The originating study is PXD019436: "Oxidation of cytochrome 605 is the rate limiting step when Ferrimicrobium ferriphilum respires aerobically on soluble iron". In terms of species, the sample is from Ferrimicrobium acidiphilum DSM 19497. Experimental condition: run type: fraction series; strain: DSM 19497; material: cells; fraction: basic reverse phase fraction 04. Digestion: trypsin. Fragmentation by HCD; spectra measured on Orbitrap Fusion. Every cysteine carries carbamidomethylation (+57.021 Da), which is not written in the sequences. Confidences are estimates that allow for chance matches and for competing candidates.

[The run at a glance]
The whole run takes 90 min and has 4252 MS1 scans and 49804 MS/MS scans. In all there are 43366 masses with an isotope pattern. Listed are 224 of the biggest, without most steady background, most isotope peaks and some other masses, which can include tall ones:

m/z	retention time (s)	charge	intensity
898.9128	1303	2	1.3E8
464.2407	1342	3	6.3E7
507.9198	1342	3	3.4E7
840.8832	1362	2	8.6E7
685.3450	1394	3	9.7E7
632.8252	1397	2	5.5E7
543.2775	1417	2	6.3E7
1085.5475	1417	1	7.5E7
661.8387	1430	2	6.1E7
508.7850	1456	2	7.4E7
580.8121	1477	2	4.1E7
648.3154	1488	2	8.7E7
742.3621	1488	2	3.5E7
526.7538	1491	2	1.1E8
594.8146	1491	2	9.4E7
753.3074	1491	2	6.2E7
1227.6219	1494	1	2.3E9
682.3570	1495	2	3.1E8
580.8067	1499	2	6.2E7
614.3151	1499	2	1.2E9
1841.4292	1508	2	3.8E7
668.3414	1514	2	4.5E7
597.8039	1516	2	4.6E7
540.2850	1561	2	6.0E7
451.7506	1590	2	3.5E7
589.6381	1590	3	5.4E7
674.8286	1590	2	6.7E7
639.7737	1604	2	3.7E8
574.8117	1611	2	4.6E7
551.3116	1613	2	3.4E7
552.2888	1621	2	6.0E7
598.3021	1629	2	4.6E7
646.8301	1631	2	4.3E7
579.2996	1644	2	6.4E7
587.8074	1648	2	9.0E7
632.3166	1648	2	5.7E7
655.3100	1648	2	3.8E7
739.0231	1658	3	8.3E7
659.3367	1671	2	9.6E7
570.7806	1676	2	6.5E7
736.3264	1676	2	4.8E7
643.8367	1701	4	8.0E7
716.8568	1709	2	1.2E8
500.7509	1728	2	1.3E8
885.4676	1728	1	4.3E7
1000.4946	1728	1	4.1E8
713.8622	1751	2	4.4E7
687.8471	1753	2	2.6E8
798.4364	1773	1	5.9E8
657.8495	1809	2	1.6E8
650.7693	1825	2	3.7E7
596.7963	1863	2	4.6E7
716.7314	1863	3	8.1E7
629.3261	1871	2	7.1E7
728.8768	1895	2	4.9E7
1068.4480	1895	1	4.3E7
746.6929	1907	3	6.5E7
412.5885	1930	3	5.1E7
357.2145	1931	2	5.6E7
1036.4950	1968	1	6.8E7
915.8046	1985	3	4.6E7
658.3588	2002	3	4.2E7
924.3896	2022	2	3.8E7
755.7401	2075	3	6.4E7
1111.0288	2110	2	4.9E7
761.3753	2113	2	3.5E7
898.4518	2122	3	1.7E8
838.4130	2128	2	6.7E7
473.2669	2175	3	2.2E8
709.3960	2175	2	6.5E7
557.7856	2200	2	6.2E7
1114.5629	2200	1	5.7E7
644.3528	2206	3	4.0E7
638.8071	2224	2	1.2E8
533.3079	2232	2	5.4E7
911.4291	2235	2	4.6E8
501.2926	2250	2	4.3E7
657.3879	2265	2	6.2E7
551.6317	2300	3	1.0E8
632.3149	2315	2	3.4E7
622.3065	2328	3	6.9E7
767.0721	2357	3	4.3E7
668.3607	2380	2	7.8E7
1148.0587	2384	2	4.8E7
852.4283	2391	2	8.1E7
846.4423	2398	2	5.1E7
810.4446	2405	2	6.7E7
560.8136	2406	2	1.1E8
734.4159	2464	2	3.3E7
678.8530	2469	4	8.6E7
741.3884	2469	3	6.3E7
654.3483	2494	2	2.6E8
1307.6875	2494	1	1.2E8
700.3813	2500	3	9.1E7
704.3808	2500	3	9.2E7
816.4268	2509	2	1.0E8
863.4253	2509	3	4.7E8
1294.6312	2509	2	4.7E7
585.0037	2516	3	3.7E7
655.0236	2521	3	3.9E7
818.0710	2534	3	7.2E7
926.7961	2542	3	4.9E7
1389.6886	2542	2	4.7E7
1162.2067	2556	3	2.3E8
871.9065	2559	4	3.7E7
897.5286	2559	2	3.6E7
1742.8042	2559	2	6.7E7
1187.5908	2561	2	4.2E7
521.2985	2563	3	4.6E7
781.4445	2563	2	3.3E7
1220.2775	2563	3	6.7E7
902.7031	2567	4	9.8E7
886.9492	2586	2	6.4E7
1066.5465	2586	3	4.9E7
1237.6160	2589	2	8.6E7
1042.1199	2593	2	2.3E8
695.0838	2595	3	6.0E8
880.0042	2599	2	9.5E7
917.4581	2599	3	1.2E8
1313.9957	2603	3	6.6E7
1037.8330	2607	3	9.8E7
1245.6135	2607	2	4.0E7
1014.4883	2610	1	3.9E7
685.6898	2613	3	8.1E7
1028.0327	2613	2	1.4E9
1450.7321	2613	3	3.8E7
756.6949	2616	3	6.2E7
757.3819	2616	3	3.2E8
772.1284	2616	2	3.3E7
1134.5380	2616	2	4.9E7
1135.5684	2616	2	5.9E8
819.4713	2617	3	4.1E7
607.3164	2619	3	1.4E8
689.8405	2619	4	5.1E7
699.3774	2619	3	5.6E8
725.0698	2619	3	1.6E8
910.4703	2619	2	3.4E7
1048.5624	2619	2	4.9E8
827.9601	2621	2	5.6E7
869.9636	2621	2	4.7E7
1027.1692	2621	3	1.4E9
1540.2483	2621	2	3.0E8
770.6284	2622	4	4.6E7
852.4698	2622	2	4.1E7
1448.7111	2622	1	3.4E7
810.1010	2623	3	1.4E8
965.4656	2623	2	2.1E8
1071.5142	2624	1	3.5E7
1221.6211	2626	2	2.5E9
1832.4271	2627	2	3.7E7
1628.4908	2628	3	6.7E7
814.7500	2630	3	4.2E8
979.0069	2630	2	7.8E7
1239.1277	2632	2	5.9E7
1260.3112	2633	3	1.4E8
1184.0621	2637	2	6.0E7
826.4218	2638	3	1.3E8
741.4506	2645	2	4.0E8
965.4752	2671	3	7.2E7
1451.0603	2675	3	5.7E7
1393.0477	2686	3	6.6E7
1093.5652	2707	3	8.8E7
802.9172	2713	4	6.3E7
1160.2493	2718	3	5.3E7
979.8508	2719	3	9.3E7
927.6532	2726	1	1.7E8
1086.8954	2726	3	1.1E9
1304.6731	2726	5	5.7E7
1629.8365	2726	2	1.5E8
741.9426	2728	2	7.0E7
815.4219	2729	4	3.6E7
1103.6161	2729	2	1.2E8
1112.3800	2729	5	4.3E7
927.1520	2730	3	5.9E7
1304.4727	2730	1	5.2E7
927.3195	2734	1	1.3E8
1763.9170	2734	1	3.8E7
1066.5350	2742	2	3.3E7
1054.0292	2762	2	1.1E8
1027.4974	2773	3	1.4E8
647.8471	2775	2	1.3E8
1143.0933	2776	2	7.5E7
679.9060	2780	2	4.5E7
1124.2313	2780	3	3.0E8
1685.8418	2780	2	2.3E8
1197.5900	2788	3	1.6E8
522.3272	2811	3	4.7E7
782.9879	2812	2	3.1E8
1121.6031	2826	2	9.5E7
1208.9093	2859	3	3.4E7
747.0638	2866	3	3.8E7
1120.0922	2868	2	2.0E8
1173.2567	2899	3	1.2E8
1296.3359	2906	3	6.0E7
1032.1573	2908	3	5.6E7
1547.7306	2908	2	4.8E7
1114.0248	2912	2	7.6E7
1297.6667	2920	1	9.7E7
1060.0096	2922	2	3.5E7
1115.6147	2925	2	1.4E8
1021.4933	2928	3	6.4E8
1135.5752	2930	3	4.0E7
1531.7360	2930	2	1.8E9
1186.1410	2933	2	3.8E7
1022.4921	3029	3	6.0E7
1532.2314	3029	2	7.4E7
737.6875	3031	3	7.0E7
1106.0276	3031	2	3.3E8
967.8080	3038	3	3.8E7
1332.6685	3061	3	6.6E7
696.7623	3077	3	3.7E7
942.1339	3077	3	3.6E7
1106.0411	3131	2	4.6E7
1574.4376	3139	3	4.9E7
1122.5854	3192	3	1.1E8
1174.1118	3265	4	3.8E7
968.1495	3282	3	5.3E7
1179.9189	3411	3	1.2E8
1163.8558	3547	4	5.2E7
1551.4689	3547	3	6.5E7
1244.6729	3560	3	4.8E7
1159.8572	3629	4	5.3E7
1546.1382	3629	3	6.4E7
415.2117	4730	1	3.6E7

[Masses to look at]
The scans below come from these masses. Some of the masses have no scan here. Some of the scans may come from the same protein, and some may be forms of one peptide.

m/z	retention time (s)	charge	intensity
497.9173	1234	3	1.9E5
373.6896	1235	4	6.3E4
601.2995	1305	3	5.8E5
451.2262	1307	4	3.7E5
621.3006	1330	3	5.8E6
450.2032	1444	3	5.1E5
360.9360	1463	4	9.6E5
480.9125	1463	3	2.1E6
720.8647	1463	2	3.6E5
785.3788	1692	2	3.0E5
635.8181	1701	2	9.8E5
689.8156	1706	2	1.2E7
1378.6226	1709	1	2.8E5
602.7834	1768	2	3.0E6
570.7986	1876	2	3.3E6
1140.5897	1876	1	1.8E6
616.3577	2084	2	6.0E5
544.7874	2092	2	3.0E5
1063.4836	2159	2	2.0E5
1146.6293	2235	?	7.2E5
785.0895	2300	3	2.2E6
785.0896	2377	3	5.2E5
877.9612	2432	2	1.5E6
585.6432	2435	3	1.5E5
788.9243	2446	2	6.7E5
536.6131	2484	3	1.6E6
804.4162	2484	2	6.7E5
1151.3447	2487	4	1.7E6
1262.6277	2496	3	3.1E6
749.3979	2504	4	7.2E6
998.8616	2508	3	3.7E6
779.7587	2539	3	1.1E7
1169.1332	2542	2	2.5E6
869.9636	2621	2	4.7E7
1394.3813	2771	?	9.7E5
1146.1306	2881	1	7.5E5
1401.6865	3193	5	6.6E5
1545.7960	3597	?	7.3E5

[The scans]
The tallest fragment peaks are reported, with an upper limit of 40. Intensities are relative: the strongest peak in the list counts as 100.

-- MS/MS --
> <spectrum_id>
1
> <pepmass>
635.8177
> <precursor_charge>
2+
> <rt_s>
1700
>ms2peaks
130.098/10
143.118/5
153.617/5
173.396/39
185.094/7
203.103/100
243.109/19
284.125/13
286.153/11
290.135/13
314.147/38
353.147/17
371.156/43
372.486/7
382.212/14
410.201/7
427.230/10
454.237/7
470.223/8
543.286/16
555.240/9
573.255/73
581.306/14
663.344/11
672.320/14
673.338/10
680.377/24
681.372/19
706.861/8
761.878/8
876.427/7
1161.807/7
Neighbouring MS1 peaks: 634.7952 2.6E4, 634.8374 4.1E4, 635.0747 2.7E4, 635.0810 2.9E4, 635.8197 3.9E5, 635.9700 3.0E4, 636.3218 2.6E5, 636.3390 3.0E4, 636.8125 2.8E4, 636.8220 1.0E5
Explained peaks: [(203.103, "y2+ +PS"), (290.135, "y3+ +S"), (573.255, "y6+ +PDA"), (672.320, "y7+ +V"), (243.109, "b3+ +GAN"), (314.147, "b4+ +A"), (427.230, "b5+ +I"), (185.094, "y2-H2O+"), (555.240, "y6-H2O+"), (410.201, "b5-NH3+"), (581.306, "b7-H2O+"), (680.377, "b8-H2O+"), (286.153, "a4+"), (284.125, "int. PDA"), (371.156, "int. PDAS")]
Top hit: GANAIATVPDASPS (0.99)
Protein: Periplasmic binding protein domain-containing protein (FEAC_28220, A0A0D8FQN3)

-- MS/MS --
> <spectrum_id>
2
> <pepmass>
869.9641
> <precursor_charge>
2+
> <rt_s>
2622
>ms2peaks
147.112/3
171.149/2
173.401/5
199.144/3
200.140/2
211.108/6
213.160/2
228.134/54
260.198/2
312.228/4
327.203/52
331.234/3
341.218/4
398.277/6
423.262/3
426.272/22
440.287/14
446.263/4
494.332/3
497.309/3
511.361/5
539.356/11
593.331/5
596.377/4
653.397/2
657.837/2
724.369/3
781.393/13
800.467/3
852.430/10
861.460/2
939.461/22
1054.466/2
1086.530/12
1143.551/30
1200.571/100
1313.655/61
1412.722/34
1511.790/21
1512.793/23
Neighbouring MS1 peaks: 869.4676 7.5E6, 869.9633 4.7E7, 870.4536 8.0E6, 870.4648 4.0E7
Explained peaks: [(147.112, "y1+ +K"), (260.198, "y2+ +I"), (331.234, "y3+ +A"), (446.263, "y4+ +D"), (593.331, "y5+ +F"), (724.369, "y6+ +M"), (781.393, "y7+ +G"), (852.430, "y8+ +A"), (939.461, "y9+ +S"), (1086.530, "y10+ +F"), (1143.551, "y11+ +G"), (1200.571, "y12+ +G"), (1313.655, "y13+ +L"), (1412.722, "y14+ +V"), (1511.790, "y15+ +V"), (228.134, "b2+ +VQ"), (327.203, "b3+ +V"), (426.272, "b4+ +V"), (539.356, "b5+ +L"), (596.377, "b6+ +G"), (653.397, "b7+ +G"), (800.467, "b8+ +F"), (211.108, "b2-NH3+"), (200.140, "a2+"), (398.277, "a4+"), (511.361, "a5+"), (171.149, "int. VV-CO"), (199.144, "int. VV"), (213.160, "int. VL"), (312.228, "int. VVL"), (440.287, "int. QVVL"), (1512.793, "y15+ iso1")]
Top hit: VQVVLGGFSAGMFDAIK (0.99)
Protein: NMT1/THI5 like protein (FEAC_16880, A0A0D8FTJ8)

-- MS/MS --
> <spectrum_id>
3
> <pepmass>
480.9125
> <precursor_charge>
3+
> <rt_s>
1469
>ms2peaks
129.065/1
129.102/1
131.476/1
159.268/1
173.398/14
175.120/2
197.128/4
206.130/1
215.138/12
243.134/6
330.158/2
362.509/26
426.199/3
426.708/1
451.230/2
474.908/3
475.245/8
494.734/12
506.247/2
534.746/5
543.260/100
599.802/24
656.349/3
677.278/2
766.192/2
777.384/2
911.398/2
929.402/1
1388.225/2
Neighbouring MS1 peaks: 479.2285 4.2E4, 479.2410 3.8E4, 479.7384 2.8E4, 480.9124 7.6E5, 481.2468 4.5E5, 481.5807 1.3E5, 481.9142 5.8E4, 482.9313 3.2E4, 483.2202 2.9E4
Explained peaks: [(175.120, "y1+ +R"), (451.230, "y3+ +FE"), (494.734, "y7++"), (543.260, "y8++ +P"), (362.509, "y8+++"), (599.802, "y9++ +I"), (656.349, "y10++ +I"), (243.134, "b2+ +EI"), (534.746, "y8-NH3++"), (215.138, "a2+"), (474.908, "p-H2O+++"), (506.247, "int. PHRD")]
Top hit: EIIPHRDEFER (0.99)
Protein: Hydrolase (FEAC_13020, A0A0D8FV39)

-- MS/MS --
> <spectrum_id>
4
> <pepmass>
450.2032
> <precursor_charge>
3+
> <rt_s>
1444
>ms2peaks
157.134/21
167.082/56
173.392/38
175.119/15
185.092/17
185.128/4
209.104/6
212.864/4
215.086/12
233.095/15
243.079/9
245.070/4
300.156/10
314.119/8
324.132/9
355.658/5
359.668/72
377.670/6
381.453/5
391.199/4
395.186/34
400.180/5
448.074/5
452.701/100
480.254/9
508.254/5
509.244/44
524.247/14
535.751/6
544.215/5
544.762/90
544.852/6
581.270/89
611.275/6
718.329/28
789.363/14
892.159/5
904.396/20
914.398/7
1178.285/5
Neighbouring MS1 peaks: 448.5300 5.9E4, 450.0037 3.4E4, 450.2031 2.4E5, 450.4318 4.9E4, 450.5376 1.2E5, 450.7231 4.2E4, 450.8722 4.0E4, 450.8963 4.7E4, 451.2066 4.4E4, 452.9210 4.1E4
Explained peaks: [(175.119, "y1+ +R"), (524.247, "y4+ +AYD"), (581.270, "y5+ +G"), (718.329, "y6+ +H"), (359.668, "y6++"), (789.363, "y7+ +A"), (395.186, "y7++"), (904.396, "y8+ +D"), (452.701, "y8++"), (509.244, "y9++ +L"), (544.762, "y10++ +A"), (535.751, "y10-H2O++"), (243.079, "b2-H2O+"), (314.119, "b3-H2O+"), (233.095, "a2+"), (157.134, "int. AL-CO"), (185.128, "int. AL"), (209.104, "int. AH"), (300.156, "int. ALD"), (324.132, "int. DAH")]
Top hit: EMALDAHGAYDR (0.99)
Protein: ATP-dependent DNA helicase UvrD1 (pcrA, A0A0D8FX22)

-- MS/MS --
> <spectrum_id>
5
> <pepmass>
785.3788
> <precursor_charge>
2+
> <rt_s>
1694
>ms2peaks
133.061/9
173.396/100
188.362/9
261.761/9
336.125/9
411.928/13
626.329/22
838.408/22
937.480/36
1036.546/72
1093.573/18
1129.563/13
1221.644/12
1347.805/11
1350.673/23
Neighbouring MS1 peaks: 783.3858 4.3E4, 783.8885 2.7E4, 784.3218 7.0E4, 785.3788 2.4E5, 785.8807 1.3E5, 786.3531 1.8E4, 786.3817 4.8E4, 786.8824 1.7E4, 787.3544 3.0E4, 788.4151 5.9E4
Explained peaks: [(133.061, "y1+ +N"), (626.329, "b6+"), (838.408, "b8+ +PD"), (937.480, "b9+ +V"), (1036.546, "b10+ +V"), (1093.573, "b11+ +G"), (1221.644, "b12+ +Q"), (1350.673, "b13+ +E")]
Top hit: DSGRPLPDVVGQESN (0.99)
Protein: Periplasmic binding protein domain-containing protein (FEAC_28220, A0A0D8FQN3)

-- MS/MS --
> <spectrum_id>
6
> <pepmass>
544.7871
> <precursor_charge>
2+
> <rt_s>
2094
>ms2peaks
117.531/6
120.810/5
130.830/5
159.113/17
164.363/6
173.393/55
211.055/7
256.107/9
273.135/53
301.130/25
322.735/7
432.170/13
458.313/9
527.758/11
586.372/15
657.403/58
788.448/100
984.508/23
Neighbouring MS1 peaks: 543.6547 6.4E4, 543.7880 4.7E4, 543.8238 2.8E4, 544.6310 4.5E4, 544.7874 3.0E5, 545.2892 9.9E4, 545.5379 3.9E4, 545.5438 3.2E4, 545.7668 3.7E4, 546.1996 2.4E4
Explained peaks: [(458.313, "y4+"), (586.372, "y5+ +Q"), (657.403, "y6+ +A"), (788.448, "y7+ +M"), (301.130, "b2+ +NW"), (432.170, "b3+ +M"), (273.135, "a2+")]
Top hit: NWMAQIAVR (0.99)
Protein: Periplasmic binding protein domain-containing protein (FEAC_28220, A0A0D8FQN3)

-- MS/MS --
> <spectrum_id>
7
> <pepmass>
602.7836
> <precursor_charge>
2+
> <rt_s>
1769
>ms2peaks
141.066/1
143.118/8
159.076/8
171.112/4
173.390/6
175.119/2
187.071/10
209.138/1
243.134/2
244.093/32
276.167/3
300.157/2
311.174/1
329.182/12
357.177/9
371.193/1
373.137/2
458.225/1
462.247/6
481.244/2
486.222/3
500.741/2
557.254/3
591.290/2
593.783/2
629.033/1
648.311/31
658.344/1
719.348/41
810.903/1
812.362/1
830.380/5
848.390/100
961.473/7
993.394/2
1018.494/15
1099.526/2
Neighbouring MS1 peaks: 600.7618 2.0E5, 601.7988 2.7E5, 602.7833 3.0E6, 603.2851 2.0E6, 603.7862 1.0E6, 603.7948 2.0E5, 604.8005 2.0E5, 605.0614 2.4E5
Explained peaks: [(175.119, "y1+ +R"), (276.167, "y2+ +T"), (462.247, "y3+ +W"), (591.290, "y4+ +E"), (648.311, "y5+ +G"), (719.348, "y6+ +A"), (848.390, "y7+ +E"), (961.473, "y8+ +I"), (481.244, "y8++"), (1018.494, "y9+ +G"), (187.071, "b2+ +DA"), (244.093, "b3+ +G"), (357.177, "b4+ +I"), (486.222, "b5+ +E"), (557.254, "b6+ +A"), (830.380, "y7-H2O+"), (500.741, "y9-H2O++"), (159.076, "a2+"), (329.182, "a4+"), (458.225, "a5+"), (593.783, "p-H2O++"), (143.118, "int. GI-CO"), (171.112, "int. GI"), (243.134, "int. IE"), (300.157, "int. GIE"), (371.193, "int. AGIE")]
Top hit: DAGIEAGEWTR (0.99)
Protein: Signal recognition particle receptor FtsY (ftsY, A0A0D8FW63)

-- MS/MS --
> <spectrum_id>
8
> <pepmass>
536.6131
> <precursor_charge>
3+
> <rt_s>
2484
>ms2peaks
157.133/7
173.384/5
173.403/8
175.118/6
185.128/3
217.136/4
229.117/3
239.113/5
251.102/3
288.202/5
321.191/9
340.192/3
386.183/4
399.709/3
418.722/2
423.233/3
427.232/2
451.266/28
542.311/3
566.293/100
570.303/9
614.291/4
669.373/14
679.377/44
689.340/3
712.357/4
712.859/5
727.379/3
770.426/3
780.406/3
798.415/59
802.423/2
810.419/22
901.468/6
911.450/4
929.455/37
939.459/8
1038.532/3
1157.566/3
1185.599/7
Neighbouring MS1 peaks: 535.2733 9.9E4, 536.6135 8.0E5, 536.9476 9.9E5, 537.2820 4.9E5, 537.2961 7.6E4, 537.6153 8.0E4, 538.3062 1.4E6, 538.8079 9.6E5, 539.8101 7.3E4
Explained peaks: [(175.118, "y1+ +R"), (288.202, "y2+ +L"), (451.266, "y3+ +Y"), (566.293, "y4+ +D"), (679.377, "y5+ +I"), (340.192, "y5++"), (810.419, "y6+ +M"), (939.459, "y7+ +E"), (1038.532, "y8+ +V"), (1185.599, "y9+ +F"), (712.357, "y11++ +TH"), (185.128, "b2+ +AL"), (423.233, "b4+ +TH"), (570.303, "b5+ +F"), (669.373, "b6+ +V"), (798.415, "b7+ +E"), (399.709, "b7++"), (929.455, "b8+ +M"), (1157.566, "b10+ +ID"), (780.406, "b7-H2O+"), (911.450, "b8-H2O+"), (157.133, "a2+"), (542.311, "a5+"), (229.117, "int. VE"), (239.113, "int. TH"), (386.183, "int. THF"), (712.859, "y11++ iso1")]
Top hit: ALTHFVEMIDYLR (0.99)
Protein: ATP-dependent DNA helicase UvrD1 (pcrA, A0A0D8FX22)

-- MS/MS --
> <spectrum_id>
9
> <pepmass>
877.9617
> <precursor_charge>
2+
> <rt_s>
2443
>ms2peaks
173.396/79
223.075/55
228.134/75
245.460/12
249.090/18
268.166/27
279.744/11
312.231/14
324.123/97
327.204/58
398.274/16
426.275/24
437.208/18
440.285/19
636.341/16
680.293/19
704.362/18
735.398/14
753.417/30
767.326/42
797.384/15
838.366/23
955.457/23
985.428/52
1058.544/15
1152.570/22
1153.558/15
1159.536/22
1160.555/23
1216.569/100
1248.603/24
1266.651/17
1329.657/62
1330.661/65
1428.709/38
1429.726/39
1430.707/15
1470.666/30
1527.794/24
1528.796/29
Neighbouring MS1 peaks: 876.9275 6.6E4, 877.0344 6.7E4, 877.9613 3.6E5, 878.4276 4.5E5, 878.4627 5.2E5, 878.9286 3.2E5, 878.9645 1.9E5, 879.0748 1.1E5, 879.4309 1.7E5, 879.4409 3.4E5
Compared with scan 2, this peptide measures about 16.00 Da heavier. Shared peaks include that scan's b2+, b3+ and b4+. Shifted by that mass: that scan's y7+ to 797.384, y9+ to 955.457, y11+ to 1159.536, y12+ to 1216.569, y13+ to 1329.657.
Explained peaks: [(797.384, "y7+"), (955.457, "y9+ +SA"), (1159.536, "y11+ +GF"), (1216.569, "y12+ +G"), (1329.657, "y13+ +L"), (1428.709, "y14+ +V"), (1527.794, "y15+ +V"), (228.134, "b2+ +VQ"), (327.204, "b3+ +V"), (426.275, "b4+ +V"), (1152.570, "y12-CH4SO+"), (398.274, "a4+"), (312.231, "int. VVL"), (440.285, "int. QVVL"), (1330.661, "y13+ iso1"), (1528.796, "y15+ iso1")]
Top hit: VQVVLGGFSAGM[Oxidation]FDAIK (0.90)
Protein: NMT1/THI5 like protein (FEAC_16880, A0A0D8FTJ8)

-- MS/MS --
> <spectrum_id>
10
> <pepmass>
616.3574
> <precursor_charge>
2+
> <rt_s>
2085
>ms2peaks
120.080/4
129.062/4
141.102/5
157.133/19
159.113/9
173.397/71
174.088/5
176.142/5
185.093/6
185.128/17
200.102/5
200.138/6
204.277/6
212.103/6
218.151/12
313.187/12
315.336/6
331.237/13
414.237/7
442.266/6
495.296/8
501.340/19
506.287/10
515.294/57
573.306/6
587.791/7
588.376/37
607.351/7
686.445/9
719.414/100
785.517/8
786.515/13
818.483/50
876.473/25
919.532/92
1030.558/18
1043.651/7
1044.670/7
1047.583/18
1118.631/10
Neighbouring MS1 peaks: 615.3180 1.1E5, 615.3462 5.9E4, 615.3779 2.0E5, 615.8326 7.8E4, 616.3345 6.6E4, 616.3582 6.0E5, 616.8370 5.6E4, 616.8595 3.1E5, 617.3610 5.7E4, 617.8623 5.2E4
Explained peaks: [(218.151, "y2+ +AK"), (331.237, "y3+ +L"), (501.340, "y5+ +GL"), (588.376, "y6+ +S"), (719.414, "y7+ +M"), (818.483, "y8+ +V"), (919.532, "y9+ +T"), (1047.583, "y10+ +Q"), (1118.631, "y11+ +A"), (185.128, "b2+ +LA"), (313.187, "b3+ +Q"), (414.237, "b4+ +T"), (200.138, "y2-H2O+"), (1030.558, "y10-NH3+"), (515.294, "y10-H2O++"), (495.296, "b5-H2O+"), (157.133, "a2+"), (607.351, "p-H2O++"), (200.102, "int. AQ")]
Top hit: LAQTVMSGLLAK (0.99)
Protein: Periplasmic binding protein domain-containing protein (FEAC_28220, A0A0D8FQN3)

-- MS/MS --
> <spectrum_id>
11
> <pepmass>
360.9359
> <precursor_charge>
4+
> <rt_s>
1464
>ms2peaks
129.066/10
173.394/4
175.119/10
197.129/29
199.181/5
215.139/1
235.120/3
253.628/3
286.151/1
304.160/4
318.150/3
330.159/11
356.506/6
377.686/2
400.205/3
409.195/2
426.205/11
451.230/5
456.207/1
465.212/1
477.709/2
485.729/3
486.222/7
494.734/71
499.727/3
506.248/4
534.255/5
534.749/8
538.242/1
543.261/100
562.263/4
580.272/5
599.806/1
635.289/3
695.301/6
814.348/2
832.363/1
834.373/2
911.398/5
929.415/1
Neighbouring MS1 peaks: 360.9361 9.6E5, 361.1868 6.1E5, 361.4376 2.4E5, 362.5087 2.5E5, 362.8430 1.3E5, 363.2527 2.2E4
The same neutral mass as scan 3, in a different charge state and at about the same time. The peaks in common include that scan's y1+, y3+, y7++, y8++ and y9++.
Explained peaks: [(175.119, "y1+ +R"), (304.160, "y2+ +E"), (451.230, "y3+ +F"), (580.272, "y4+ +E"), (695.301, "y5+ +D"), (426.205, "y6++ +R"), (494.734, "y7++ +H"), (330.159, "y7+++"), (543.261, "y8++ +P"), (599.806, "y9++ +I"), (400.205, "y9+++"), (286.151, "y2-H2O+"), (562.263, "y4-H2O+"), (834.373, "y6-NH3+"), (485.729, "y7-H2O++"), (486.222, "y7-NH3++"), (534.255, "y8-H2O++"), (534.749, "y8-NH3++"), (215.139, "a2+"), (235.120, "int. PH"), (409.195, "int. HRD"), (506.248, "int. PHRD"), (538.242, "int. HRDE"), (635.289, "int. PHRDE")]
Top hit: EIIPHRDEFER (0.99)
Protein: Hydrolase (FEAC_13020, A0A0D8FV39)

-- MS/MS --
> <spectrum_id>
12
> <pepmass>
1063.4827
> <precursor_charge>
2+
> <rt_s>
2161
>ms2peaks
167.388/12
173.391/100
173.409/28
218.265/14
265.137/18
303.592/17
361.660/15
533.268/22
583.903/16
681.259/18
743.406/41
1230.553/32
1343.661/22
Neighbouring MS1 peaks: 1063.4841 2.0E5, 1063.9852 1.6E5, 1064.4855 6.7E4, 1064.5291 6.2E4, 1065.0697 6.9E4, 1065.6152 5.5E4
Explained peaks: [(533.268, "y5+"), (743.406, "y7+ +PL"), (1230.553, "y11+"), (1343.661, "y12+ +I")]
Top hit: TEYLEM[Oxidation]INEEDPLTAEGR (0.60)
Protein: ATP-dependent DNA helicase UvrD1 (pcrA, A0A0D8FX22), if the peptide is right

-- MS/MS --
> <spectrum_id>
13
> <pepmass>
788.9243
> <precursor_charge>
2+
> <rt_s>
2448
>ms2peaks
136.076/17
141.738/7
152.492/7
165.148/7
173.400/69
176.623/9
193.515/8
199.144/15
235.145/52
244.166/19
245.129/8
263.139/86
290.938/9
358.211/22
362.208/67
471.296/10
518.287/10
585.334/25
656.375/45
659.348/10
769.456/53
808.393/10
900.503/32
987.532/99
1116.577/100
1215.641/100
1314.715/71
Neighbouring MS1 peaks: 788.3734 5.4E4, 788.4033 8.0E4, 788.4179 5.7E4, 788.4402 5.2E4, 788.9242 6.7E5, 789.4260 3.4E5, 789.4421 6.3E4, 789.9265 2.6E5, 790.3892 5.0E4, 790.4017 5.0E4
Explained peaks: [(244.166, "y2+ +PK"), (358.211, "y3+ +N"), (471.296, "y4+ +L"), (585.334, "y5+ +N"), (656.375, "y6+ +A"), (769.456, "y7+ +L"), (900.503, "y8+ +M"), (987.532, "y9+ +S"), (1116.577, "y10+ +E"), (1215.641, "y11+ +V"), (1314.715, "y12+ +V"), (263.139, "b2+ +YV"), (362.208, "b3+ +V"), (808.393, "b7+"), (245.129, "b2-H2O+"), (659.348, "b6-H2O+"), (235.145, "a2+"), (199.144, "int. VV"), (136.076, "immonium Y")]
Top hit: YVVVESMLANLNPK (0.99)
Protein: Mandelamide hydrolase (mdlY, A0A0D8FUW6)

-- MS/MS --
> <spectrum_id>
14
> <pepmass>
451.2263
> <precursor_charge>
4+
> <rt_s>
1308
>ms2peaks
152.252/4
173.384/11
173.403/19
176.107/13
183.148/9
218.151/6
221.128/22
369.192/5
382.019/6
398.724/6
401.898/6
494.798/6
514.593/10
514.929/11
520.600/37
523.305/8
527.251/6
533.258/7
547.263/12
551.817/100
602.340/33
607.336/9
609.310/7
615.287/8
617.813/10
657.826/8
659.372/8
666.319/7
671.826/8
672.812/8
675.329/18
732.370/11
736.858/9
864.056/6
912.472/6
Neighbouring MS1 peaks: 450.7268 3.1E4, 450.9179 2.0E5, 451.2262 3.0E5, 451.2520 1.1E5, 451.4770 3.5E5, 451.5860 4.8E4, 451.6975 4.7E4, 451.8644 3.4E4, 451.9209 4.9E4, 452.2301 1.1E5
Explained peaks: [(218.151, "y2+ +AK"), (659.372, "y6+"), (398.724, "y7++ +H"), (617.813, "y11++"), (675.329, "y12++ +D"), (520.600, "y14+++ +PI"), (666.319, "y12-H2O++")]
Top hit: GANPIDHSVDHQEALAK (0.90)
Protein: Zinc-type alcohol dehydrogenase-like protein (FEAC_15920, A0A0D8FTQ5)

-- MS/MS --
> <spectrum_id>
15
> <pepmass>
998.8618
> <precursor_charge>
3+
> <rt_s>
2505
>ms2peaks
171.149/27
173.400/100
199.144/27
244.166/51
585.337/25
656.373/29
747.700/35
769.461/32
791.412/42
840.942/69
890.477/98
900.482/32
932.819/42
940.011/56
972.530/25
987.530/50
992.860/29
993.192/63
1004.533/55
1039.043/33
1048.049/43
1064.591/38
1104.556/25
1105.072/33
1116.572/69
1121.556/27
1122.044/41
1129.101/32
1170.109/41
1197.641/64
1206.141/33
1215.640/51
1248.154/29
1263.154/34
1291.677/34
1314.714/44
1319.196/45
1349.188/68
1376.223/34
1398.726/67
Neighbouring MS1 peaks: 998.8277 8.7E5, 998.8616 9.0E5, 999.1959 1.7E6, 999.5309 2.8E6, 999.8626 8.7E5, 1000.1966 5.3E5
Relative to scan 13, the neutral mass is about 1417.73 Da heavier. Shared peaks include that scan's y2+, y5+, y6+, y7+, y9+, y10+, y11+ and y12+.
Explained peaks: [(244.166, "y2+ +PK"), (585.337, "y5+ +NLN"), (656.373, "y6+ +A"), (769.461, "y7+ +L"), (987.530, "y9+ +SM"), (1116.572, "y10+ +E"), (1215.640, "y11+ +V"), (1314.714, "y12+ +V"), (972.530, "y17++"), (1064.591, "y19++ +AL"), (1129.101, "y20++ +E"), (1197.641, "y21++ +H"), (1248.154, "y22++ +T"), (1291.677, "y23++ +S"), (1349.188, "y24++ +D"), (1398.726, "y25++ +V"), (932.819, "y25+++"), (199.144, "b2+ +VV"), (791.412, "b14++"), (840.942, "b15++ +V"), (890.477, "b16++ +V"), (940.011, "b17++ +V"), (1004.533, "b18++ +E"), (1048.049, "b19++ +S"), (1170.109, "b21++ +ML"), (1319.196, "b24++ +ANL"), (1376.223, "b25++ +N"), (1039.043, "b19-H2O++"), (1104.556, "b20-H2O++"), (1105.072, "b20-NH3++"), (171.149, "a2+"), (992.860, "p-H2O+++"), (993.192, "p-NH3+++")]
Top hit: VVVDSTHEALRPNYVVVESMLANLNPK (0.99)
Protein: Mandelamide hydrolase (mdlY, A0A0D8FUW6)

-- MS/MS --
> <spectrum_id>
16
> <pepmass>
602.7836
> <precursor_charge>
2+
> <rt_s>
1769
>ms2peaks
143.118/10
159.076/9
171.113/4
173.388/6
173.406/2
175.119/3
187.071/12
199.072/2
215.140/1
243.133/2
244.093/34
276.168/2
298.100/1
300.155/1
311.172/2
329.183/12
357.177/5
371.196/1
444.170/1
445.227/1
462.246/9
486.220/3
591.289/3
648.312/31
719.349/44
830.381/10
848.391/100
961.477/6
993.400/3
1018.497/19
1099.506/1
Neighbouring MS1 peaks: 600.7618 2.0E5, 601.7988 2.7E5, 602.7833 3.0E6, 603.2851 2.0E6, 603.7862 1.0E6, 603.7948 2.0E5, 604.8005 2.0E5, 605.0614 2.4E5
The same precursor as scan 7 and at about the same time. Shared peaks include that scan's y2+, y3+, y4+, y5+, y6+, y7+, y8+ and y9+.
Explained peaks: [(175.119, "y1+ +R"), (276.168, "y2+ +T"), (462.246, "y3+ +W"), (591.289, "y4+ +E"), (648.312, "y5+ +G"), (719.349, "y6+ +A"), (848.391, "y7+ +E"), (961.477, "y8+ +I"), (1018.497, "y9+ +G"), (187.071, "b2+ +DA"), (244.093, "b3+ +G"), (357.177, "b4+ +I"), (486.220, "b5+ +E"), (830.381, "y7-H2O+"), (159.076, "a2+"), (329.183, "a4+"), (143.118, "int. GI-CO"), (171.113, "int. GI"), (215.140, "int. IE-CO"), (243.133, "int. IE"), (300.155, "int. GIE"), (371.196, "int. AGIE")]
Top hit: DAGIEAGEWTR (0.99)
Protein: Signal recognition particle receptor FtsY (ftsY, A0A0D8FW63)

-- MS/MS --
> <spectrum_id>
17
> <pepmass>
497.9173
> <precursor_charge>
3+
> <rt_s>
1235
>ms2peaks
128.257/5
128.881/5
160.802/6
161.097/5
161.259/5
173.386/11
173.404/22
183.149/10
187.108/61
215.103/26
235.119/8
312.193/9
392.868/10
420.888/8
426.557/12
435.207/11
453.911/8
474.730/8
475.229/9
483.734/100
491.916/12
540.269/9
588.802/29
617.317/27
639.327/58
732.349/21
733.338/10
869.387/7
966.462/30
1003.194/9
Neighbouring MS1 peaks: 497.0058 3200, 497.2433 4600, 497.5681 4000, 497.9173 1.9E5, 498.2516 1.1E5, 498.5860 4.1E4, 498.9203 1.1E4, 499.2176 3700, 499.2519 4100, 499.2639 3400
Explained peaks: [(617.317, "y5+"), (732.349, "y6+ +N[Deamidated]"), (435.207, "y7++ +H"), (966.462, "y8+ +P"), (483.734, "y8++"), (540.269, "y9++ +I"), (588.802, "y10++ +P"), (392.868, "y10+++"), (639.327, "y11++ +T"), (215.103, "b2+ +DV"), (187.108, "a2+"), (491.916, "p-H2O+++"), (235.119, "int. PH"), (312.193, "int. TPI")]
Top hit: DVTPIPHN[Deamidated]GCRPK (0.99)
Protein: Small ribosomal subunit protein uS11 (rpsK, A0A0D8FX66)

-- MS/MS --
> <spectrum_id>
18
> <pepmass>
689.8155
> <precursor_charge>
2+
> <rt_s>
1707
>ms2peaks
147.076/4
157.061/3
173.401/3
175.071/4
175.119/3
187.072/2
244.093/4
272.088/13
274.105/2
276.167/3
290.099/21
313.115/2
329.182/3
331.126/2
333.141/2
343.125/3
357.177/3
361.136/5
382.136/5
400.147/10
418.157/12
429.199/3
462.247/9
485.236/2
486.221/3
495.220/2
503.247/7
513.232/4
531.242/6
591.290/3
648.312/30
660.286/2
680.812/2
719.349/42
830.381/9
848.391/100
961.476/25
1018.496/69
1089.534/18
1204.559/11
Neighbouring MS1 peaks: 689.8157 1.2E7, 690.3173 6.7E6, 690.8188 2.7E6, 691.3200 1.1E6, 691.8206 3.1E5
Against scan 7, the neutral mass is about 174.06 Da heavier. The peaks in common include scan 7's y2+, y3+, y4+, y5+, y6+, y7+, y8+ and y9+. Shifted by that mass: that scan's b2+ to 361.136 (b4+ here), b3+ to 418.157 (b5+ here), b4+ to 531.242 (b6+ here), b5+ to 660.286 (b7+ here).
Explained peaks: [(175.119, "y1+ +R"), (276.167, "y2+ +T"), (462.247, "y3+ +W"), (591.290, "y4+ +E"), (648.312, "y5+ +G"), (719.349, "y6+ +A"), (848.391, "y7+ +E"), (961.476, "y8+ +I"), (1018.496, "y9+ +G"), (1089.534, "y10+ +A"), (1204.559, "y11+ +D"), (175.071, "b2+ +SS"), (290.099, "b3+ +D"), (361.136, "b4+ +A"), (418.157, "b5+ +G"), (531.242, "b6+ +I"), (660.286, "b7+ +E"), (830.381, "y7-H2O+"), (157.061, "b2-H2O+"), (272.088, "b3-H2O+"), (343.125, "b4-H2O+"), (400.147, "b5-H2O+"), (513.232, "b6-H2O+"), (147.076, "a2+"), (333.141, "a4+"), (503.247, "a6+"), (680.812, "p-H2O++"), (187.072, "int. DA"), (244.093, "int. DAG"), (274.105, "int. SDA"), (331.126, "int. SDAG"), (357.177, "int. DAGI")]
Top hit: SSDAGIEAGEWTR (0.99)
Protein: Signal recognition particle receptor FtsY (ftsY, A0A0D8FW63)

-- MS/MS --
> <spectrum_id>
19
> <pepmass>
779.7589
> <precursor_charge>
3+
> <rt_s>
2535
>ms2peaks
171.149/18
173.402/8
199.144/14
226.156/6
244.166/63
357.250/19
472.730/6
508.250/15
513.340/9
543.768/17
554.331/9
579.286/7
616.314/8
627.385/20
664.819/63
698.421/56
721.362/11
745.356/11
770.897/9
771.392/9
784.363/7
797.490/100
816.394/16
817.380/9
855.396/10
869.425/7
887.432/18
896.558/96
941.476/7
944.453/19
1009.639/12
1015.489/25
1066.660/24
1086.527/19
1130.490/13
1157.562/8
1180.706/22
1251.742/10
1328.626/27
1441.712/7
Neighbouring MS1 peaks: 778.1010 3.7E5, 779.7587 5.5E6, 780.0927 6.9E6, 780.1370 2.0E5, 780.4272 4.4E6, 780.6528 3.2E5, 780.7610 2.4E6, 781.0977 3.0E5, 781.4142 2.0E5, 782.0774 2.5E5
Explained peaks: [(244.166, "y2+ +PK"), (357.250, "y3+ +I"), (513.340, "y5+ +GV"), (627.385, "y6+ +N"), (698.421, "y7+ +A"), (797.490, "y8+ +V"), (896.558, "y9+ +V"), (1009.639, "y10+ +L"), (1066.660, "y11+ +G"), (1180.706, "y12+ +N"), (1251.742, "y13+ +A"), (199.144, "b2+ +VV"), (616.314, "b7+"), (745.356, "b8+ +E"), (816.394, "b9+ +A"), (887.432, "b10+ +A"), (944.453, "b11+ +G"), (1015.489, "b12+ +A"), (1086.527, "b13+ +A"), (1157.562, "b14+ +A"), (1328.626, "b16+ +NG"), (1441.712, "b17+ +L"), (226.156, "y2-H2O+"), (869.425, "b10-H2O+"), (171.149, "a2+")]
Top hit: VVGSMAAEAAGAAANGLVVANGVIPK (0.99)
Protein: NMT1/THI5 like protein (FEAC_16880, A0A0D8FTJ8)

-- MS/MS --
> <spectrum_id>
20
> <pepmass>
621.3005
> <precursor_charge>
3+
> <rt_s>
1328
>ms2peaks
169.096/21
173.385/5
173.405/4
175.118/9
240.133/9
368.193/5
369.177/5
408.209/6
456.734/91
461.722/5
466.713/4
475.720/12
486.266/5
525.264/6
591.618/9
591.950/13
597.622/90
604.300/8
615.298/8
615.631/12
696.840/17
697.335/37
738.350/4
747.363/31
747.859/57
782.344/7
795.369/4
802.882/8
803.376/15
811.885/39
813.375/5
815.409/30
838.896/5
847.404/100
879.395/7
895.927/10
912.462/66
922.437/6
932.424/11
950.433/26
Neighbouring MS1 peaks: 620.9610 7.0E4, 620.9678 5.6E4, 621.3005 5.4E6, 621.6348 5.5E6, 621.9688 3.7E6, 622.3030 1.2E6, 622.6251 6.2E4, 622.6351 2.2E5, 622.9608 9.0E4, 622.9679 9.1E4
Explained peaks: no ion series assigned
Top hit: no peptide assigned
Part of the spectrum fits: APAQTGQASHPPMTPVDR, 3+, precursor 620.97. Ions: b2+ 169.096, y1+ 175.118, b3+ 240.133, b4+ 368.193, y4+ 486.266, y7+ 815.409, y8+ 912.462

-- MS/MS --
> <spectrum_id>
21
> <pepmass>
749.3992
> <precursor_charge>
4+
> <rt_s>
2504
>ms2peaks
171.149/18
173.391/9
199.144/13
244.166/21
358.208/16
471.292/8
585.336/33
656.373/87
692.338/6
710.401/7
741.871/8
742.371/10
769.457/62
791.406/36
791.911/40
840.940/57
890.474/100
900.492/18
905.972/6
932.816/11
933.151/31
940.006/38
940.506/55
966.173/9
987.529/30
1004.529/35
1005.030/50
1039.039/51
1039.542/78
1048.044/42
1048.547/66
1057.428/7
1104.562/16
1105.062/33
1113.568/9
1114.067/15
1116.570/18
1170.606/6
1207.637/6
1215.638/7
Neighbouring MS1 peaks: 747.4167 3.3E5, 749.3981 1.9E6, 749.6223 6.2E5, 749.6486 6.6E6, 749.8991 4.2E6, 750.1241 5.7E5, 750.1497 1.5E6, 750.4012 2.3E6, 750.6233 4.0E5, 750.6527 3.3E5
Same neutral mass as scan 15, in a different charge state and at about the same time. The peaks in common include that scan's y2+, y5+, y6+, y7+, y9+, y10+, y11+ and y25+++.
Explained peaks: [(244.166, "y2+ +PK"), (358.208, "y3+ +N"), (471.292, "y4+ +L"), (585.336, "y5+ +N"), (656.373, "y6+ +A"), (769.457, "y7+ +L"), (900.492, "y8+ +M"), (987.529, "y9+ +S"), (1116.570, "y10+ +E"), (1215.638, "y11+ +V"), (932.816, "y25+++"), (199.144, "b2+ +VV"), (1207.637, "b11+"), (791.406, "b14++ +PNY"), (840.940, "b15++ +V"), (890.474, "b16++ +V"), (940.006, "b17++ +V"), (1004.529, "b18++ +E"), (1048.044, "b19++ +S"), (1113.568, "b20++ +M"), (1039.039, "b19-H2O++"), (1104.562, "b20-H2O++"), (1105.062, "b20-NH3++"), (171.149, "a2+"), (791.911, "b14++ iso1"), (933.151, "y25+++ iso1"), (940.506, "b17++ iso1"), (1005.030, "b18++ iso1"), (1039.542, "b19-H2O++ iso1"), (1048.547, "b19++ iso1"), (1114.067, "b20++ iso1")]
Top hit: VVVDSTHEALRPNYVVVESMLANLNPK (0.99)
Protein: Mandelamide hydrolase (mdlY, A0A0D8FUW6)

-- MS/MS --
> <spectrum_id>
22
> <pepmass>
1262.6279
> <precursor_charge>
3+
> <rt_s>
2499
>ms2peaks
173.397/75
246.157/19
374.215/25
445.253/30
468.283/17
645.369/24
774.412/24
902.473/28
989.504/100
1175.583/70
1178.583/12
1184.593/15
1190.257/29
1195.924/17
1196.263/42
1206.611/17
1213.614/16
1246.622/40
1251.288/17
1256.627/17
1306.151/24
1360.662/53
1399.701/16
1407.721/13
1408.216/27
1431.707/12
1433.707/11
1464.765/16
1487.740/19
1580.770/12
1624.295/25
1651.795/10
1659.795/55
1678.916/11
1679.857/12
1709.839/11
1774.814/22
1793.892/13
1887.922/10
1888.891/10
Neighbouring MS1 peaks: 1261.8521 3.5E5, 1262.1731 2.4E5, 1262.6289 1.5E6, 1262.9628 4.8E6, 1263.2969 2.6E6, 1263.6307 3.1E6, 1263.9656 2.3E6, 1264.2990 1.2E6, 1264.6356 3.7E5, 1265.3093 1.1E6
Explained peaks: [(246.157, "y2+ +AR"), (374.215, "y3+ +Q"), (445.253, "y4+ +A"), (645.369, "y6+ +SL"), (774.412, "y7+ +E"), (902.473, "y8+ +Q"), (989.504, "y9+ +S"), (1175.583, "y10+ +W"), (1246.622, "y11+ +A"), (1360.662, "y12+ +N"), (1431.707, "y13+ +A"), (1659.795, "y16+ +GNG"), (1774.814, "y17+ +D"), (1407.721, "y27++"), (1487.740, "y28++ +C"), (1580.770, "y29++ +W"), (1624.295, "y30++ +S"), (1195.924, "y34+++"), (468.283, "b5+"), (1464.765, "b14+"), (1678.916, "b16+ +TL"), (1213.614, "b24++"), (1306.151, "b26++ +NA"), (1433.707, "b28-H2O++"), (1256.627, "p-H2O+++"), (1196.263, "y34+++ iso1"), (1408.216, "y27++ iso1")]
Top hit: ISPAVASWCGPKPITLGYLDGNGANAWSQESLAQAR (0.99)
Protein: Periplasmic binding protein domain-containing protein (FEAC_28220, A0A0D8FQN3)

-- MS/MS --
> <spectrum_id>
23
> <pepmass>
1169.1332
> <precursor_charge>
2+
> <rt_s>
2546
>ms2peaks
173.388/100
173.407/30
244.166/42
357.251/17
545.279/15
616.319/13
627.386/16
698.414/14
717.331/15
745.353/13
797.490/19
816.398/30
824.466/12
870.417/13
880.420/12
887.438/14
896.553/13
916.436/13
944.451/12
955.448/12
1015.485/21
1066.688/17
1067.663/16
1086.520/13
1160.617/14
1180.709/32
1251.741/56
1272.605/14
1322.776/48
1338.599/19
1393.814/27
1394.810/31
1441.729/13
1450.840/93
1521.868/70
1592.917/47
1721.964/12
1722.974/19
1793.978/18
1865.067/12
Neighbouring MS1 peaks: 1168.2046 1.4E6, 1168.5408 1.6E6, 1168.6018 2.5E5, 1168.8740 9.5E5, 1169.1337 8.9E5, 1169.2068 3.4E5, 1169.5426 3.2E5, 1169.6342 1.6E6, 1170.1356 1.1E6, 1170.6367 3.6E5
Same neutral mass as scan 19, at another charge and at about the same time. Recurring here: scan 19's y2+, y3+, y6+, y7+, y8+, y9+, y12+ and y13+.
Explained peaks: [(244.166, "y2+ +PK"), (357.251, "y3+ +I"), (627.386, "y6+ +NGV"), (698.414, "y7+ +A"), (797.490, "y8+ +V"), (896.553, "y9+ +V"), (1180.709, "y12+ +NGL"), (1251.741, "y13+ +A"), (1322.776, "y14+ +A"), (1393.814, "y15+ +A"), (1450.840, "y16+ +G"), (1521.868, "y17+ +A"), (1592.917, "y18+ +A"), (1721.964, "y19+ +E"), (545.279, "b6+"), (616.319, "b7+ +A"), (745.353, "b8+ +E"), (816.398, "b9+ +A"), (887.438, "b10+ +A"), (944.451, "b11+ +G"), (1015.485, "b12+ +A"), (1086.520, "b13+ +A"), (1441.729, "b17+"), (1160.617, "p-NH3++"), (1394.810, "y15+ iso1"), (1722.974, "y19+ iso1")]
Top hit: VVGSMAAEAAGAAANGLVVANGVIPK (0.99)
Protein: NMT1/THI5 like protein (FEAC_16880, A0A0D8FTJ8)

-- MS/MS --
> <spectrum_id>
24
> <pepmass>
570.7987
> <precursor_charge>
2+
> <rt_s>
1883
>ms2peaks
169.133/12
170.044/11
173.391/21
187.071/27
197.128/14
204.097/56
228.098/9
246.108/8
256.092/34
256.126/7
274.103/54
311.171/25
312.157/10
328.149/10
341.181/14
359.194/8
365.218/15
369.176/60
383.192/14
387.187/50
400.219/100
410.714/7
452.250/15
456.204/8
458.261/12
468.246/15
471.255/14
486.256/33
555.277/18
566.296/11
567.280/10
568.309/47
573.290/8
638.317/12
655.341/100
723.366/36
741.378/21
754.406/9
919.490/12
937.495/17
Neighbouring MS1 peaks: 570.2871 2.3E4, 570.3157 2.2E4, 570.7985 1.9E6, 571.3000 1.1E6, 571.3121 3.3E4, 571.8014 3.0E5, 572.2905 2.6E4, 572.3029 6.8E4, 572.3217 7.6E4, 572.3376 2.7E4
Explained peaks: [(204.097, "y2+ +NA"), (400.219, "y4+ +PV"), (471.255, "y5+ +A"), (568.309, "y6+ +P"), (655.341, "y7+ +S"), (754.406, "y8+ +V"), (274.103, "b3+ +DGT"), (387.187, "b4+ +L"), (486.256, "b5+ +V"), (573.290, "b6+ +S"), (741.378, "b8+ +PA"), (937.495, "b10+ +PV"), (187.071, "y2-NH3+"), (383.192, "y4-NH3+"), (638.317, "y7-NH3+"), (256.092, "b3-H2O+"), (369.176, "b4-H2O+"), (468.246, "b5-H2O+"), (555.277, "b6-H2O+"), (723.366, "b8-H2O+"), (919.490, "b10-H2O+"), (246.108, "a3+"), (359.194, "a4+"), (458.261, "a5+"), (169.133, "int. PV-CO"), (197.128, "int. PV"), (311.171, "int. PVN"), (365.218, "int. PAPV")]
Top hit: DGTLVSPAPVNA (0.99)
Protein: NMT1/THI5 like protein (FEAC_16880, A0A0D8FTJ8)

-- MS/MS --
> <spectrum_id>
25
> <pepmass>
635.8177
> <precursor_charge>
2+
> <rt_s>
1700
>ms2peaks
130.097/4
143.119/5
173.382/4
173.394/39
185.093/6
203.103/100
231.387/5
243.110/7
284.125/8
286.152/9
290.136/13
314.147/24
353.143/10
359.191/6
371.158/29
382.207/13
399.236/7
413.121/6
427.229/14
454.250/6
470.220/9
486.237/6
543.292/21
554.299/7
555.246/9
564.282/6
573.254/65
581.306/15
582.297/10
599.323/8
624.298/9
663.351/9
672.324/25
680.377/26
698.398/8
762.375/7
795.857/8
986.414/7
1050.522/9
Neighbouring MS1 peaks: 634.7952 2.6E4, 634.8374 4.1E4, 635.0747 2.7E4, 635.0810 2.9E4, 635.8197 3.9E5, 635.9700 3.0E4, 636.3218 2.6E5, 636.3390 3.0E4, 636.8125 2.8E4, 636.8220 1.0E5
The same precursor as scan 1 and at about the same time. Shared peaks include scan 1's b3+, b4+, b5+, y2+, y3+, y6+ and y7+.
Explained peaks: [(203.103, "y2+ +PS"), (290.136, "y3+ +S"), (573.254, "y6+ +PDA"), (672.324, "y7+ +V"), (243.110, "b3+ +GAN"), (314.147, "b4+ +A"), (427.229, "b5+ +I"), (599.323, "b7+ +AT"), (185.093, "y2-H2O+"), (555.246, "y6-H2O+"), (581.306, "b7-H2O+"), (582.297, "b7-NH3+"), (680.377, "b8-H2O+"), (1050.522, "b12-H2O+"), (286.152, "a4+"), (399.236, "a5+"), (284.125, "int. PDA"), (371.158, "int. PDAS")]
Top hit: GANAIATVPDASPS (0.99)
Protein: Periplasmic binding protein domain-containing protein (FEAC_28220, A0A0D8FQN3)

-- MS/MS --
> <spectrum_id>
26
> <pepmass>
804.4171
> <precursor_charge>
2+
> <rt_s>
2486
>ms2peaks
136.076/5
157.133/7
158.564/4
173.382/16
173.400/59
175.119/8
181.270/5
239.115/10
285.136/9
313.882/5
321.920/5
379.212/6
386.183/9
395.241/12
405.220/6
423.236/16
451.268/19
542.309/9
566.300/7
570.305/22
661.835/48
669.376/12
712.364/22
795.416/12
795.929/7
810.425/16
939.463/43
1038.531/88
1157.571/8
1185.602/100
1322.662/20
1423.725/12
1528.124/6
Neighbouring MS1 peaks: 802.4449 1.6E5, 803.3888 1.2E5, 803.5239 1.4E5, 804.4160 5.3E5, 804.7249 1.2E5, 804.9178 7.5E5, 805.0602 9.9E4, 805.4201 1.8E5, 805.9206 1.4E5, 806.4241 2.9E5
The same neutral mass as scan 8, in a different charge state and at about the same time. The peaks in common include scan 8's y1+, y3+, y4+, y6+, y7+, y8+, y9+ and y11++.
Explained peaks: [(175.119, "y1+ +R"), (451.268, "y3+ +YL"), (566.300, "y4+ +D"), (810.425, "y6+ +MI"), (939.463, "y7+ +E"), (1038.531, "y8+ +V"), (1185.602, "y9+ +F"), (1322.662, "y10+ +H"), (661.835, "y10++"), (712.364, "y11++ +T"), (423.236, "b4+"), (570.305, "b5+ +F"), (669.376, "b6+ +V"), (1157.571, "b10+"), (157.133, "a2+"), (395.241, "a4+"), (542.309, "a5+"), (795.416, "p-H2O++"), (239.115, "int. TH"), (285.136, "int. HF"), (386.183, "int. THF"), (136.076, "immonium Y")]
Top hit: ALTHFVEMIDYLR (0.99)
Protein: ATP-dependent DNA helicase UvrD1 (pcrA, A0A0D8FX22)

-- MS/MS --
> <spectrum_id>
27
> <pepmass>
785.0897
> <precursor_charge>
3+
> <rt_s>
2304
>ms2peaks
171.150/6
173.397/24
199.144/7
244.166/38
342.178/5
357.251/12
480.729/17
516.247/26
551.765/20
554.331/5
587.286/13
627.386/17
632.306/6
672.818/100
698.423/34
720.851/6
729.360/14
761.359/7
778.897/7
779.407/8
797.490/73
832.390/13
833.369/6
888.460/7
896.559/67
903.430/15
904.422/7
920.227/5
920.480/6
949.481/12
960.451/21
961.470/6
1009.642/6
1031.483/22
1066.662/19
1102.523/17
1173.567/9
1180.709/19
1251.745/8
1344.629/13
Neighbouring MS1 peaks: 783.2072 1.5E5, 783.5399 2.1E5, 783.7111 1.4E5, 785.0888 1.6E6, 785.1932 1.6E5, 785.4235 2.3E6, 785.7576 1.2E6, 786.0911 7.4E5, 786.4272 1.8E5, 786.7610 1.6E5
Compared with scan 19, this peptide measures about 15.99 Da heavier. Recurring here: scan 19's y6+, y7+, y8+, y9+, y10+, y11+, y12+ and y13+. Moved by the same mass: scan 19's b7+ to 632.306, b8+ to 761.359, b9+ to 832.390, b10+ to 903.430, b11+ to 960.451.
Explained peaks: [(244.166, "y2+ +PK"), (357.251, "y3+ +I"), (627.386, "y6+ +NGV"), (698.423, "y7+ +A"), (797.490, "y8+ +V"), (896.559, "y9+ +V"), (1009.642, "y10+ +L"), (1066.662, "y11+ +G"), (1180.709, "y12+ +N"), (1251.745, "y13+ +A"), (199.144, "b2+ +VV"), (632.306, "b7+"), (761.359, "b8+ +E"), (832.390, "b9+ +A"), (903.430, "b10+ +A"), (960.451, "b11+ +G"), (1031.483, "b12+ +A"), (1102.523, "b13+ +A"), (1173.567, "b14+ +A"), (1344.629, "b16+ +NG"), (171.150, "a2+"), (779.407, "p-NH3+++"), (342.178, "int. VANG")]
Top hit: VVGSM[Oxidation]AAEAAGAAANGLVVANGVIPK (0.99)
Protein: NMT1/THI5 like protein (FEAC_16880, A0A0D8FTJ8)

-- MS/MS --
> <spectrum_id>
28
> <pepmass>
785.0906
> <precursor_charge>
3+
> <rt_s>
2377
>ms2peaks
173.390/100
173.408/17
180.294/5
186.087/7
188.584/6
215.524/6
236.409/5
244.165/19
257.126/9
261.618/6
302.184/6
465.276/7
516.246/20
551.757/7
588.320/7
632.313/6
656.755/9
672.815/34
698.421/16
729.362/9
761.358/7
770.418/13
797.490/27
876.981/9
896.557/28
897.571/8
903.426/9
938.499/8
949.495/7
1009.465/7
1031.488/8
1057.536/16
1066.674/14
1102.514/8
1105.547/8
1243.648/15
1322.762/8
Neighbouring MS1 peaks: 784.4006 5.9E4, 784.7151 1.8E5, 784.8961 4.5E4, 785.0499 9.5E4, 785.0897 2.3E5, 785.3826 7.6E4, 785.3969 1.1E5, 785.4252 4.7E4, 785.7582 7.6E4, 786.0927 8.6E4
The same precursor as scan 27. Shared peaks include that scan's b10+, b12+, b13+, y2+, y7+, y8+, y9+ and y11+.
Explained peaks: [(244.165, "y2+ +PK"), (698.421, "y7+"), (797.490, "y8+ +V"), (896.557, "y9+ +V"), (1066.674, "y11+ +GL"), (1322.762, "y14+ +AAN"), (632.313, "b7+"), (761.358, "b8+ +E"), (903.426, "b10+ +AA"), (1031.488, "b12+ +GA"), (1102.514, "b13+ +A"), (257.126, "int. AAN")]
Top hit: VVGSM[Oxidation]AAEAAGAAANGLVVANGVIPK (0.90)
Protein: NMT1/THI5 like protein (FEAC_16880, A0A0D8FTJ8)

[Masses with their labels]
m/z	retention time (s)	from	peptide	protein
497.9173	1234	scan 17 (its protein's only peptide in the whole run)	DVTPIPHN[Deamidated]GCRPK	rpsK (rests on one peptide)
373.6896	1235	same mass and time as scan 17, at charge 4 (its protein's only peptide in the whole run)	DVTPIPHN[Deamidated]GCRPK	rpsK (rests on one peptide)
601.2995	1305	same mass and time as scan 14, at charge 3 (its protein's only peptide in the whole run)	GANPIDHSVDHQEALAK	Zinc-type alcohol dehydrogenase-like protein (A0A0D8FTQ5) (rests on one peptide)
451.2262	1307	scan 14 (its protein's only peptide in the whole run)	GANPIDHSVDHQEALAK	Zinc-type alcohol dehydrogenase-like protein (A0A0D8FTQ5) (rests on one peptide)
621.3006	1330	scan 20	unknown	-
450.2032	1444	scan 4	EMALDAHGAYDR	pcrA
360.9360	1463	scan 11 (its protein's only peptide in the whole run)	EIIPHRDEFER	Hydrolase (A0A0D8FV39) (rests on one peptide)
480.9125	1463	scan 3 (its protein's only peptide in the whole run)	EIIPHRDEFER	Hydrolase (A0A0D8FV39) (rests on one peptide)
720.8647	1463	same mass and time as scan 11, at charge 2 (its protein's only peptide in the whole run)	EIIPHRDEFER	Hydrolase (A0A0D8FV39) (rests on one peptide)
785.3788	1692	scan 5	DSGRPLPDVVGQESN	Periplasmic binding protein domain-containing protein (A0A0D8FQN3)
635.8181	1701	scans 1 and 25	GANAIATVPDASPS	Periplasmic binding protein domain-containing protein (A0A0D8FQN3)
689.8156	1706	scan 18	SSDAGIEAGEWTR	ftsY
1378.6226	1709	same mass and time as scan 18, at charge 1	SSDAGIEAGEWTR	ftsY
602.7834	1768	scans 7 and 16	DAGIEAGEWTR	ftsY
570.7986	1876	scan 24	DGTLVSPAPVNA	NMT1/THI5 like protein (A0A0D8FTJ8)
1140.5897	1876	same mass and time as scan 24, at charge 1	DGTLVSPAPVNA	NMT1/THI5 like protein (A0A0D8FTJ8)
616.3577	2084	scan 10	LAQTVMSGLLAK	Periplasmic binding protein domain-containing protein (A0A0D8FQN3)
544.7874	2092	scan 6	NWMAQIAVR	Periplasmic binding protein domain-containing protein (A0A0D8FQN3)
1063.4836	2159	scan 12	TEYLEM[Oxidation]INEEDPLTAEGR (uncertain)	pcrA, if the peptide is right
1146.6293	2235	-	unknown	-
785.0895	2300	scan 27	VVGSM[Oxidation]AAEAAGAAANGLVVANGVIPK	NMT1/THI5 like protein (A0A0D8FTJ8)
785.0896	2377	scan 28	VVGSM[Oxidation]AAEAAGAAANGLVVANGVIPK	NMT1/THI5 like protein (A0A0D8FTJ8)
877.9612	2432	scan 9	VQVVLGGFSAGM[Oxidation]FDAIK	NMT1/THI5 like protein (A0A0D8FTJ8)
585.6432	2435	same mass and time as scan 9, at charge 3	VQVVLGGFSAGM[Oxidation]FDAIK	NMT1/THI5 like protein (A0A0D8FTJ8)
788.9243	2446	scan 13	YVVVESMLANLNPK	mdlY
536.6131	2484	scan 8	ALTHFVEMIDYLR	pcrA
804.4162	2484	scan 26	ALTHFVEMIDYLR	pcrA
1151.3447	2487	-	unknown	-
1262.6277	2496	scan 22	ISPAVASWCGPKPITLGYLDGNGANAWSQESLAQAR	Periplasmic binding protein domain-containing protein (A0A0D8FQN3)
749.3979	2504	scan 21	VVVDSTHEALRPNYVVVESMLANLNPK	mdlY
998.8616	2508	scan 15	VVVDSTHEALRPNYVVVESMLANLNPK	mdlY
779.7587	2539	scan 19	VVGSMAAEAAGAAANGLVVANGVIPK	NMT1/THI5 like protein (A0A0D8FTJ8)
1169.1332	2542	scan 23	VVGSMAAEAAGAAANGLVVANGVIPK	NMT1/THI5 like protein (A0A0D8FTJ8)
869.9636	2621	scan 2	VQVVLGGFSAGMFDAIK	NMT1/THI5 like protein (A0A0D8FTJ8)
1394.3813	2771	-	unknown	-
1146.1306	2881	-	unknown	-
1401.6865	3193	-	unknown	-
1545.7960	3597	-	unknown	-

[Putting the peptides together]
- Scans 1, 5, 6, 10, 22 and 25: 5 peptides of Periplasmic binding protein domain-containing protein (FEAC_28220, A0A0D8FQN3). These scans cover residues 57-92, 127-140, 249-260, 286-300 and 325-333 of its 398 residues.
- Scans 2, 9, 19, 23, 24, 27 and 28: 3 peptides of NMT1/THI5 like protein (FEAC_16880, A0A0D8FTJ8). These scans cover residues 92-108, 115-140 and 219-230 of its 341 residues.
- Scans 4, 8 and 26: 2 peptides of ATP-dependent DNA helicase UvrD1 (pcrA, A0A0D8FX22). These scans cover residues 160-171 and 461-473 of its 713 residues. Scan 12 may belong here too.
- Scans 7, 16 and 18: 2 peptides of Signal recognition particle receptor FtsY (ftsY, A0A0D8FW63). These scans cover residues 120-132 of its 399 residues.
- Scans 13, 15 and 21: 2 peptides of Mandelamide hydrolase (mdlY, A0A0D8FUW6). These scans cover residues 218-244 of its 446 residues.